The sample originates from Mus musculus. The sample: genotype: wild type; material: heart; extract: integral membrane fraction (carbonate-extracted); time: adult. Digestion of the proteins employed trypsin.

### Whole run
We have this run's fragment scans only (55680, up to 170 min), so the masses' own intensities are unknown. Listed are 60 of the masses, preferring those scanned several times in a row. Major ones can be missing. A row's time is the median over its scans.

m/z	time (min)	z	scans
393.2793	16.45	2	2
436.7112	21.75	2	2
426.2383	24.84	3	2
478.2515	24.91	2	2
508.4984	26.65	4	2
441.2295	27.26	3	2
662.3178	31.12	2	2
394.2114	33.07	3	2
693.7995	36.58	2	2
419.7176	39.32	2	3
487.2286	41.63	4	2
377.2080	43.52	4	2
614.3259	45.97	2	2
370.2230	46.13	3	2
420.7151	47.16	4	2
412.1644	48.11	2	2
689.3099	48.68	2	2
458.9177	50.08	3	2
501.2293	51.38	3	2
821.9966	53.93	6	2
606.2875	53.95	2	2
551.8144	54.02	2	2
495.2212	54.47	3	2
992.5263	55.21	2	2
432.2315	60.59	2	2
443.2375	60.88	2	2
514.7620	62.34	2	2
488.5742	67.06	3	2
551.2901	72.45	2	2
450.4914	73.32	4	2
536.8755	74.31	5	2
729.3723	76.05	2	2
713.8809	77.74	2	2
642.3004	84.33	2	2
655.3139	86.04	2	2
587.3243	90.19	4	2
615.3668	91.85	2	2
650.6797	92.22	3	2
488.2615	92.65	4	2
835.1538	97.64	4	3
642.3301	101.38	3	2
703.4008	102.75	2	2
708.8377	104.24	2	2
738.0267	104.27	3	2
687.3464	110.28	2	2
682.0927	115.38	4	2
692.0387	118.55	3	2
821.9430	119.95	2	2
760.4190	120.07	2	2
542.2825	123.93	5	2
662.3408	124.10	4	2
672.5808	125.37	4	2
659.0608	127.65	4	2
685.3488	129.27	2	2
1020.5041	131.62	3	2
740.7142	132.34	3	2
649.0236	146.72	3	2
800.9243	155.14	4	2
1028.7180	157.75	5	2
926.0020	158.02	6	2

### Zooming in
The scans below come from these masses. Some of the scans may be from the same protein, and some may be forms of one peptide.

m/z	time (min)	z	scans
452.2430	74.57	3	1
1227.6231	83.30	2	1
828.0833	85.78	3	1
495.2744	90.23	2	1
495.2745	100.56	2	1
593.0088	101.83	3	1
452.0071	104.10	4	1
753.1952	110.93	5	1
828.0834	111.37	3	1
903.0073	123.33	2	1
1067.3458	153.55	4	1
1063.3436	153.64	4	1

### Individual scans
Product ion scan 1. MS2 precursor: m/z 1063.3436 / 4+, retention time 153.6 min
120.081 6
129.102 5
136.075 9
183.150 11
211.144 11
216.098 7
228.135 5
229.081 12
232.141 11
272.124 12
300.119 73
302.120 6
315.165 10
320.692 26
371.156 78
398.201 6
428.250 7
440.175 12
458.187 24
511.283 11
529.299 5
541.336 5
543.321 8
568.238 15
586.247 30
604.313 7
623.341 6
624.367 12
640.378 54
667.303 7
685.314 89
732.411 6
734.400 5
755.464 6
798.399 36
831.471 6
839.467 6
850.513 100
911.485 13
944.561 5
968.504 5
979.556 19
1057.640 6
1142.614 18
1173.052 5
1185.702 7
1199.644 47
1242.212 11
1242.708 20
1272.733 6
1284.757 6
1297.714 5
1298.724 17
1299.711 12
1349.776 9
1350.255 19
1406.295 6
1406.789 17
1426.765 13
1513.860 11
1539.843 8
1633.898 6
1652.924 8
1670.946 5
Fragment matches: {"immonium Y": 136.08, "internal PL-CO": 183.15, "internal PL": 211.14, "internal SQ": 216.10, "internal QV": 228.14, "b2": 229.08, "y2": 232.14, "a3": 272.12, "b3": 300.12, "internal SQV": 315.17, "y6++": 320.69, "b4": 371.16, "internal SQVL": 428.25, "b5-H2O": 440.18, "b5": 458.19, "y5": 543.32, "b6-H2O": 568.24, "b6": 586.25, "internal PLMYV": 604.31, "y6": 640.38, "b7-H2O": 667.30, "b7": 685.31, "internal PLMYVK": 732.41, "b8": 798.40, "y8": 850.51, "b9": 911.49, "b10": 968.50, "y9": 979.56, "y10": 1142.61, "y11": 1199.64, "y22++": 1242.21, "y22++ isotope": 1242.71, "y23-NH3++": 1297.71, "b25++": 1299.71, "y25++": 1406.30, "y25++ isotope": 1406.79, "y13": 1426.77, "y14": 1539.84, "y15": 1652.92}
Likeliest peptide: (+42.01)-ADAASQVLLGSGLTILSQPLMYVKVLIQVGYEPLPPTIGR, secure
Protein: Mitochondrial carrier homolog 2 (Mtch2, Q791V5)

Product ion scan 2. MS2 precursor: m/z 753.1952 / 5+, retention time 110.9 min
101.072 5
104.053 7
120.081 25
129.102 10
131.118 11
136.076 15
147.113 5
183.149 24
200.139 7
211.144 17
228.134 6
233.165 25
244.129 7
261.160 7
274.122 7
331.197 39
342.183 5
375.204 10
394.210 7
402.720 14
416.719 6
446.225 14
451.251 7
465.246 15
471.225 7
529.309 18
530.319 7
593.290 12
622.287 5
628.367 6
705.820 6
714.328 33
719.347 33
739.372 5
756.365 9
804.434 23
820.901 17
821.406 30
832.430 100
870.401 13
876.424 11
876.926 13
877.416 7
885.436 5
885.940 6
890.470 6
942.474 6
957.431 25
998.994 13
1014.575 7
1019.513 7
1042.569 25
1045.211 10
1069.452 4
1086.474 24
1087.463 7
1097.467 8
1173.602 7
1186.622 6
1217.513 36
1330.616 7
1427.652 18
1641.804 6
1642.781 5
Fragment matches: {"immonium Q": 101.07, "y1-H2O": 129.10, "immonium Y": 136.08, "y1": 147.11, "b2": 274.12, "y6++": 331.20, "y15-H2O++": 821.41, "y16-H2O++": 885.44, "y16-NH3++": 885.94, "y11": 1186.62, "y15-H2O": 1641.80}
Likeliest peptide: LC(+57.02)SGVLGTVVHGKVLQYYQESEKPEELGSVTVQK, uncertain
Protein: Mitochondrial carrier homolog 2 (Mtch2, Q791V5), if the peptide is right
Probable second peptide in the scan: YREVNGLPIMESNYFDPSK [z=3] - y4 446.23, y5 593.29, b6 719.35, b7 832.43, y7 870.40, y8 957.43, b9 1042.57, y9 1086.47, b10 1173.60, y10 1217.51, y12 1427.65

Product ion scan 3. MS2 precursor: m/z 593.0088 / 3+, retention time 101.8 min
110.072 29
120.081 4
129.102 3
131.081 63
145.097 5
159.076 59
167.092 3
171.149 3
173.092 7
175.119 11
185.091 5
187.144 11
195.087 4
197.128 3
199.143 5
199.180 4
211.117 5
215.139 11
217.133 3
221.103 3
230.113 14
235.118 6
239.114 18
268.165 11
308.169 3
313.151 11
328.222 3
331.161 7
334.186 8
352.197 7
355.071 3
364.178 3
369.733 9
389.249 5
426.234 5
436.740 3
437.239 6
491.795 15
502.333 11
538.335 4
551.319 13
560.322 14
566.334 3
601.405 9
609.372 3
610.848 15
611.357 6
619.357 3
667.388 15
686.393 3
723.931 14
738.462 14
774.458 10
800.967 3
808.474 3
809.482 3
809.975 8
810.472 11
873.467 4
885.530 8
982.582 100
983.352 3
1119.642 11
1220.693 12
Fragment matches: {"immonium H": 110.07, "immonium F": 120.08, "a2": 131.08, "internal AT-CO": 145.10, "b2": 159.08, "internal AT": 173.09, "y1": 175.12, "internal TL-CO": 187.14, "internal TL-H2O": 197.13, "internal TH-CO": 211.12, "internal TL": 215.14, "internal TH-H2O": 221.10, "b3": 230.11, "internal HP": 235.12, "internal TH": 239.11, "b4-H2O": 313.15, "internal TLI": 328.22, "b4": 331.16, "internal ITH-H2O": 334.19, "internal ITH": 352.20, "y6++": 369.73, "y3": 389.25, "b5-H2O": 426.23, "y8++": 491.80, "y4": 502.33, "y9-H2O++": 551.32, "y9++": 560.32, "y5": 601.41, "y10++": 610.85, "y11++": 667.39, "y12++": 723.93, "y6": 738.46, "y13++": 774.46, "y14-H2O++": 800.97, "y14++": 809.98, "y14++ isotope": 810.47, "y7": 885.53, "y8": 982.58, "y9": 1119.64, "y10": 1220.69}
Likeliest peptide: SAATLITHPFHVITLR, secure
Protein: Mitochondrial carrier homolog 2 (Mtch2, Q791V5)

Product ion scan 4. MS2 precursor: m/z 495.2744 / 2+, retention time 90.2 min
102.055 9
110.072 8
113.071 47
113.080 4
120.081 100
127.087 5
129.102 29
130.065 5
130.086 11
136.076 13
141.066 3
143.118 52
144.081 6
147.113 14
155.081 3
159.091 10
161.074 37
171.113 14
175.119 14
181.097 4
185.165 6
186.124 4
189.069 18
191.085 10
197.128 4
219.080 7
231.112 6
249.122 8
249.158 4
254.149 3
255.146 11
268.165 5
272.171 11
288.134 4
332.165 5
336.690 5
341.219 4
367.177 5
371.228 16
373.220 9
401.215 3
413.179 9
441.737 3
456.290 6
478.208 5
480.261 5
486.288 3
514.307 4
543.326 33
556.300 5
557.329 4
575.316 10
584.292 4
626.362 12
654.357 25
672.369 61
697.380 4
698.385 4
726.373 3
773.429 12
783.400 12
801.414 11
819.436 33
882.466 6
Fragment matches: {"immonium F": 120.08, "a2": 143.12, "b2": 171.11, "y1": 175.12, "y2-NH3": 255.15, "y2": 272.17, "y6++": 336.69, "y3": 373.22, "y7-H2O++": 401.22, "y5": 543.33, "y6-H2O": 654.36, "y6": 672.37, "y7": 819.44}
Likeliest peptide: GLFT(+27.99)GLTPR, probable
Protein: Mitochondrial carrier homolog 2 (Mtch2, Q791V5)

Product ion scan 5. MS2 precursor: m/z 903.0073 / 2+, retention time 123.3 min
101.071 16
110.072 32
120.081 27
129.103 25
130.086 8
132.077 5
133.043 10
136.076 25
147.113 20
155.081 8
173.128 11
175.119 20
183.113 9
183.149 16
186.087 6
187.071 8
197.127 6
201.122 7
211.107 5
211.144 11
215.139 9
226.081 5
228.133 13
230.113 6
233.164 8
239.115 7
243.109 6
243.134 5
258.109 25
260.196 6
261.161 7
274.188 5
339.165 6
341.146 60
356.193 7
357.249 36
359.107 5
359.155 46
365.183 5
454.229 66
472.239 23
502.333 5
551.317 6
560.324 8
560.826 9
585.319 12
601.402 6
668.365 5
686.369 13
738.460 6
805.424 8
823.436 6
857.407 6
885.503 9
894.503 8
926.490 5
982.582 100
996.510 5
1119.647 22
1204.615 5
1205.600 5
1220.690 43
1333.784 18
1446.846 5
Against scan 3, this peptide measures about 28.00 Da heavier. Shared peaks include that scan's y1, y4, y5, y6, y8, y9, y9++ and y10. Shifted by that mass: scan 3's b2 to 187.07, b3 to 258.11, b4 to 359.16.
Fragment matches: {"immonium H": 110.07, "immonium F": 120.08, "y1": 175.12, "b2": 187.07, "internal TL-H2O": 197.13, "internal TL": 215.14, "a3": 230.11, "internal TH": 239.12, "b3": 258.11, "b4-H2O": 341.15, "b4": 359.16, "b5-H2O": 454.23, "b5": 472.24, "y4": 502.33, "y9-H2O++": 551.32, "y9++": 560.32, "y9++ isotope": 560.83, "b6": 585.32, "y5": 601.40, "b7-H2O": 668.37, "b7": 686.37, "y6": 738.46, "b8-H2O": 805.42, "b8": 823.44, "prec-NH3++": 894.50, "y8": 982.58, "y9": 1119.65, "b11": 1204.62, "y10": 1220.69, "y11": 1333.78, "y12": 1446.85}
Likeliest peptide: (+27.99)-SAATLITHPFHVITLR, favoured; S(+27.99)AATLITHPFHVITLR, outside chance
Protein: Mitochondrial carrier homolog 2 (Mtch2, Q791V5)

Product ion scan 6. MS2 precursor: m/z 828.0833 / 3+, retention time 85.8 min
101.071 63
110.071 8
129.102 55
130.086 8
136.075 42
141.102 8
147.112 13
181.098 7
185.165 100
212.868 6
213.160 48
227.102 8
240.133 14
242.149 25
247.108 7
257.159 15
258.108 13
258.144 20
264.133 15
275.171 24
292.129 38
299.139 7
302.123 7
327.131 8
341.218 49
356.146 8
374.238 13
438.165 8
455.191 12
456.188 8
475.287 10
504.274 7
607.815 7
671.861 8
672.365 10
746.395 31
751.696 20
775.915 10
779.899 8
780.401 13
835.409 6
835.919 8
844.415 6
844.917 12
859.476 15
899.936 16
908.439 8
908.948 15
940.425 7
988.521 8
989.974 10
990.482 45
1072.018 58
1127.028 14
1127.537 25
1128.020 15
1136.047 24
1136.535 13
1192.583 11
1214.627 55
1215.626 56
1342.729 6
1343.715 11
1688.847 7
Fragment matches: {"immonium Q": 101.07, "y1-H2O": 129.10, "y1-NH3": 130.09, "immonium Y": 136.08, "y1": 147.11, "a2": 185.17, "b2": 213.16, "internal PE": 227.10, "internal LQ": 242.15, "y2-H2O": 257.16, "internal QE": 258.11, "y2-NH3": 258.14, "internal QY-CO": 264.13, "y2": 275.17, "internal QY": 292.13, "internal YY-CO": 299.14, "internal YY": 327.13, "b3": 341.22, "internal PEE": 356.15, "y3": 374.24, "internal QYY": 455.19, "y4": 475.29, "b4": 504.27, "y11++": 607.82, "y12++": 671.86, "y6-NH3": 672.37, "y7": 746.40, "y14++": 779.90, "y14++ isotope": 780.40, "y15-H2O++": 835.41, "y15-NH3++": 835.92, "y15++": 844.42, "y15++ isotope": 844.92, "y8": 859.48, "y16-NH3++": 899.94, "y16++": 908.44, "y16++ isotope": 908.95, "y9": 988.52, "y17++": 989.97, "y19-NH3++": 1127.03, "y19-NH3++ isotope": 1127.54, "y11": 1214.63, "y11 isotope": 1215.63, "y12": 1342.73}
Likeliest peptide: VLQYYQESEKPEELGS(+27.99)VTVQK, probable
Protein: Mitochondrial carrier homolog 2 (Mtch2, Q791V5)

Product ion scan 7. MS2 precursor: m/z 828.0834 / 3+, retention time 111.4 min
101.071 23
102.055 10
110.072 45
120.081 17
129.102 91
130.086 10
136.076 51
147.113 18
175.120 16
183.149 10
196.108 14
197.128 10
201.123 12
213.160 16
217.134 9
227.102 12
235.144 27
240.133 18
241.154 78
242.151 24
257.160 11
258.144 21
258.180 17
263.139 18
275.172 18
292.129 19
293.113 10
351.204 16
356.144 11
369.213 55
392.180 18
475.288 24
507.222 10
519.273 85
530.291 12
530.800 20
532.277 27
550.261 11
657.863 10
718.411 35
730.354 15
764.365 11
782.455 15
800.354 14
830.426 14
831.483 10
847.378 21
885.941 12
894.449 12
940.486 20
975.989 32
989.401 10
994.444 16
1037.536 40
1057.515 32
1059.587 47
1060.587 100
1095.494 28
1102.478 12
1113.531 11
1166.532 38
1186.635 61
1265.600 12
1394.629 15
Same precursor as scan 6, but 26 min later. A modification may sit on another residue here, which would move the fragments between the two sites. Recurring here: that scan's y1, y2 and y4.
Fragment matches: {"immonium Q": 101.07, "immonium E": 102.06, "y1-H2O": 129.10, "y1-NH3": 130.09, "immonium Y": 136.08, "y1": 147.11, "a2": 213.16, "b2": 241.15, "y2-H2O": 257.16, "y2-NH3": 258.14, "y2": 275.17, "b3-H2O": 351.20, "internal PEE": 356.14, "b3": 369.21, "y4": 475.29, "b4": 532.28, "y12++": 657.86, "y7": 718.41, "y15++": 830.43, "y8": 831.48, "y16-NH3++": 885.94, "y16++": 894.45, "y17++": 975.99, "y18++": 1057.52, "y11": 1186.64}
Likeliest peptide: (+27.99)-VLQYYQESEKPEELGSVTVQK, favoured
Protein: Mitochondrial carrier homolog 2 (Mtch2, Q791V5), if the peptide is right

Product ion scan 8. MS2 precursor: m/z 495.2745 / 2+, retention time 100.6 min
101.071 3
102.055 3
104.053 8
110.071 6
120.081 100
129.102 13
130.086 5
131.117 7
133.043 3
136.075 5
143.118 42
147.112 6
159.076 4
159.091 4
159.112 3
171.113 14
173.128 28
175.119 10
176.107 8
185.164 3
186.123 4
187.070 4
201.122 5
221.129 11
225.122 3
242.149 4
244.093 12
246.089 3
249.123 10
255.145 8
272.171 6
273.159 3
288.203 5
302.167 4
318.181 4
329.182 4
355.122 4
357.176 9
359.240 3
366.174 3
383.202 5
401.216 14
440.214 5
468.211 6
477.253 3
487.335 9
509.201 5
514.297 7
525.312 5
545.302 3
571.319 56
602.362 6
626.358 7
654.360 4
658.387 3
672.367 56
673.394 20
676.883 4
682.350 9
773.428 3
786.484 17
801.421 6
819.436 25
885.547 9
Same precursor as scan 4, but 10 min later. A modification may sit on another residue here, which would move the fragments between the two sites. The peaks in common include scan 4's b2, y1, y2, y6 and y7.
Fragment matches: {"immonium F": 120.08, "a2": 143.12, "internal TG": 159.08, "b2": 171.11, "y1": 175.12, "internal FT-CO": 221.13, "internal FT": 249.12, "y2-NH3": 255.15, "y2": 272.17, "b3": 318.18, "y3-H2O": 383.20, "y3": 401.22, "y4": 514.30, "y5": 571.32, "y6-H2O": 654.36, "y6": 672.37, "y7-H2O": 801.42, "y7": 819.44}
Likeliest peptide: GLFTGLT(+27.99)PR, probable
Protein: Mitochondrial carrier homolog 2 (Mtch2, Q791V5)

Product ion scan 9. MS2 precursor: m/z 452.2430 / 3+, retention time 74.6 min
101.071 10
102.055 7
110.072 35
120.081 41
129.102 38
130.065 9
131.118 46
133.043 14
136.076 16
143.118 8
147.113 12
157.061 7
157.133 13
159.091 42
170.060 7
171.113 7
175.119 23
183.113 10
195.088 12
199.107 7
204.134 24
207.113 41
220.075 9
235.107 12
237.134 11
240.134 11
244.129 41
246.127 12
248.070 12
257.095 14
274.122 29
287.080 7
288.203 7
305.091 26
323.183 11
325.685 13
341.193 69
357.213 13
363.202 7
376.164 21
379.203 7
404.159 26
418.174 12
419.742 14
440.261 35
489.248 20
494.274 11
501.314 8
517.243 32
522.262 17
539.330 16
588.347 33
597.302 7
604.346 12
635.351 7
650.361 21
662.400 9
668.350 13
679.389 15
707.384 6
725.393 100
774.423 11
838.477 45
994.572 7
Fragment matches: {"immonium H": 110.07, "y1-H2O": 129.10, "immonium C(cam)": 133.04, "y1": 147.11, "y2": 204.13, "internal SGV": 244.13, "a2": 246.13, "b2": 274.12, "internal C(+57.02)SG-H2O": 287.08, "internal C(+57.02)SG": 305.09, "y3-H2O": 323.18, "y6-H2O++": 325.69, "y3": 341.19, "internal SGVL": 357.21, "y7++": 363.20, "internal C(+57.02)SGV": 404.16, "b4": 418.17, "y8++": 419.74, "y4": 440.26, "a5": 489.25, "b5": 517.24, "y5": 539.33, "y6-H2O": 650.36, "y7-H2O": 707.38, "y7": 725.39, "y8": 838.48, "y10": 994.57}
Likeliest peptide: LC(+57.02)SGVLGT(+27.99)VVHGK, probable
Protein: Mitochondrial carrier homolog 2 (Mtch2, Q791V5)

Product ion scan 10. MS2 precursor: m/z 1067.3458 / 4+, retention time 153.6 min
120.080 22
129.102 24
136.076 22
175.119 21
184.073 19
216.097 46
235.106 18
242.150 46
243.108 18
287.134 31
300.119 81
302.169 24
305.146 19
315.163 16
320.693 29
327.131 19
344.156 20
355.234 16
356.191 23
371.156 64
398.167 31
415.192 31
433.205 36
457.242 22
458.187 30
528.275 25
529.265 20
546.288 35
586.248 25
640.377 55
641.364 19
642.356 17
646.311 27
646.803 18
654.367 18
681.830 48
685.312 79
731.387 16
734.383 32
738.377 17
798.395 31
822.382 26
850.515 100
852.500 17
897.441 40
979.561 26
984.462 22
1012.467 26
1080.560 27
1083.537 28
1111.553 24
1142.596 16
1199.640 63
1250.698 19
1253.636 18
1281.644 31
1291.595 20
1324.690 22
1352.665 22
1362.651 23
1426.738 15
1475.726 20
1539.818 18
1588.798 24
Against scan 1, this peptide measures about 16.01 Da heavier. Recurring here: that scan's b6, b7, b8, y6, y6++, y8, y9 and y11.
Fragment matches: {"immonium Y": 136.08, "y1": 175.12, "internal ASQ": 287.13, "b3": 300.12, "y6++": 320.69, "internal LIQ": 355.23, "b4": 371.16, "b5": 458.19, "b6": 586.25, "y6": 640.38, "b7": 685.31, "b8": 798.40, "y8": 850.52, "y9": 979.56, "y11": 1199.64}
Likeliest peptide: (+42.01)-ADAASQVLLGSGLTILSQPLM(+15.99)YVKVLIQVGYEPLPPTIGR, probable
Protein: Mitochondrial carrier homolog 2 (Mtch2, Q791V5)

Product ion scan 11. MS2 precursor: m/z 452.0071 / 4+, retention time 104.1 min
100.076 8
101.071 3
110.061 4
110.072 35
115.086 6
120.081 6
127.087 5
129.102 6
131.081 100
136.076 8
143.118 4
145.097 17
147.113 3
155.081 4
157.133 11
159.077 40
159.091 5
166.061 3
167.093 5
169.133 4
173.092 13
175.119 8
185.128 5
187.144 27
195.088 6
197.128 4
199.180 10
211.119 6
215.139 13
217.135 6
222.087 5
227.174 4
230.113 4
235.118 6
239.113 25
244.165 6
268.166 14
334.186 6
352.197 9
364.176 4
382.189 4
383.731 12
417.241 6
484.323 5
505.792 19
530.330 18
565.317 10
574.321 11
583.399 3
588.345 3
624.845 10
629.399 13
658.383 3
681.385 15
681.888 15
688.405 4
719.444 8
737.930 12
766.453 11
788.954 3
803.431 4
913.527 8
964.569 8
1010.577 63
Compared with scan 3, the neutral mass is about 27.99 Da heavier. The peaks in common include that scan's b2, b3 and y1. Moved by the same mass, divided by the ion's charge: scan 3's y3 to 417.24, y4 to 530.33, y5 to 629.40, y6 to 766.45, y6++ to 383.73.
Fragment matches: {"immonium H": 110.07, "immonium F": 120.08, "a2": 131.08, "internal AT-CO": 145.10, "internal AT-H2O": 155.08, "b2": 159.08, "internal AT": 173.09, "y1": 175.12, "internal TL-CO": 187.14, "internal TL-H2O": 197.13, "internal LI-CO": 199.18, "internal TH-CO": 211.12, "internal TL": 215.14, "internal LI": 227.17, "b3": 230.11, "internal HP": 235.12, "internal TH": 239.11, "internal ITH-H2O": 334.19, "internal ITH": 352.20, "internal HPF": 382.19, "y6++": 383.73, "y3": 417.24, "y8++": 505.79, "y4": 530.33, "y9-H2O++": 565.32, "y9++": 574.32, "y10++": 624.85, "y5": 629.40, "b7": 658.38, "y11++": 681.39, "y11++ isotope": 681.89, "y12++": 737.93, "y6": 766.45, "y7": 913.53, "y8": 1010.58}
Likeliest peptide: SAATLITHPFHVIT(+27.99)LR, probable
Protein: Mitochondrial carrier homolog 2 (Mtch2, Q791V5)

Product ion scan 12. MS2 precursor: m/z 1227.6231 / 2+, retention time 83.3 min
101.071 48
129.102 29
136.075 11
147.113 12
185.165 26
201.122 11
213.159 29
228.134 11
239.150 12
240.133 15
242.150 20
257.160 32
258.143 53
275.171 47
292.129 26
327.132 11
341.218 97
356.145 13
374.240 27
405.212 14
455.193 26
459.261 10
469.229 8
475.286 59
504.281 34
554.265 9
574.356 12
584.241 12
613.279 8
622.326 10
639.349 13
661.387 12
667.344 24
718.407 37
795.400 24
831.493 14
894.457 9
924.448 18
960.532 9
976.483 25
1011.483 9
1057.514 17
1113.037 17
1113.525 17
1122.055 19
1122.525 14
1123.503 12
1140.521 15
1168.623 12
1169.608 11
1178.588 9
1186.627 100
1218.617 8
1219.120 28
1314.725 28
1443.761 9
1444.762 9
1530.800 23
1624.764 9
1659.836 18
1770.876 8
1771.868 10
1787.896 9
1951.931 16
Against scan 6, this peptide measures about 28.00 Da lighter. Shared peaks include scan 6's b2, b3, b4, y1, y2, y3 and y4. Shifted by that mass: that scan's y7 to 718.41, y8 to 831.49, y9 to 960.53, y11 to 1186.63, y12 to 1314.73.
Fragment matches: {"immonium Q": 101.07, "y1-H2O": 129.10, "immonium Y": 136.08, "y1": 147.11, "a2": 185.17, "internal VT": 201.12, "b2": 213.16, "internal VQ": 228.13, "internal LQ": 242.15, "y2-H2O": 257.16, "y2-NH3": 258.14, "y2": 275.17, "internal QY": 292.13, "internal YY": 327.13, "b3": 341.22, "internal PEE": 356.15, "y3": 374.24, "internal LQY": 405.21, "internal QYY": 455.19, "internal PEEL": 469.23, "y4": 475.29, "b4": 504.28, "y5": 574.36, "internal PEELGS": 613.28, "a5": 639.35, "y6": 661.39, "b5": 667.34, "y7": 718.41, "b6": 795.40, "y8": 831.49, "y16++": 894.46, "b7": 924.45, "y9": 960.53, "b8": 1011.48, "y18++": 1057.51, "y19-NH3++": 1113.04, "b9-NH3": 1123.50, "b9": 1140.52, "y11-H2O": 1168.62, "y11-NH3": 1169.61, "y11": 1186.63, "prec-H2O++": 1218.62, "prec-NH3++": 1219.12, "y12": 1314.73, "y13": 1443.76, "y13 isotope": 1444.76, "y14": 1530.80, "y15": 1659.84, "y16-NH3": 1770.88, "y16-NH3 isotope": 1771.87, "y16": 1787.90}
Likeliest peptide: VLQYYQESEKPEELGSVTVQK, secure
Protein: Mitochondrial carrier homolog 2 (Mtch2, Q791V5)

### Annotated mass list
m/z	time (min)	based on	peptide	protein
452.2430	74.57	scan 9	LC(+57.02)SGVLGT(+27.99)VVHGK	Mtch2
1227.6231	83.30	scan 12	VLQYYQESEKPEELGSVTVQK	Mtch2
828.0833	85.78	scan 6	VLQYYQESEKPEELGS(+27.99)VTVQK	Mtch2
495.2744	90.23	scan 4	GLFT(+27.99)GLTPR	Mtch2
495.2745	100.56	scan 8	GLFTGLT(+27.99)PR	Mtch2
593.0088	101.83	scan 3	SAATLITHPFHVITLR	Mtch2
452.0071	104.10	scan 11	SAATLITHPFHVIT(+27.99)LR	Mtch2
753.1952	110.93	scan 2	LC(+57.02)SGVLGTVVHGKVLQYYQESEKPEELGSVTVQK (uncertain)	Mtch2, if the peptide is right
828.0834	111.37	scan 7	(+27.99)-VLQYYQESEKPEELGSVTVQK (uncertain)	Mtch2, if the peptide is right
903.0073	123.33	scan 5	(+27.99)-SAATLITHPFHVITLR (site uncertain)	Mtch2
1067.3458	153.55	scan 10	(+42.01)-ADAASQVLLGSGLTILSQPLM(+15.99)YVKVLIQVGYEPLPPTIGR	Mtch2
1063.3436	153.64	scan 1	(+42.01)-ADAASQVLLGSGLTILSQPLMYVKVLIQVGYEPLPPTIGR	Mtch2

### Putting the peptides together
- Scans 1, 3, 4, 5, 6, 8, 9, 10, 11 and 12: 5 peptides of Mitochondrial carrier homolog 2 (Mtch2, Q791V5). These scans cover residues 2-41, 69-111 and 132-147 of its 303 residues. Scans 2 and 7 may belong here too.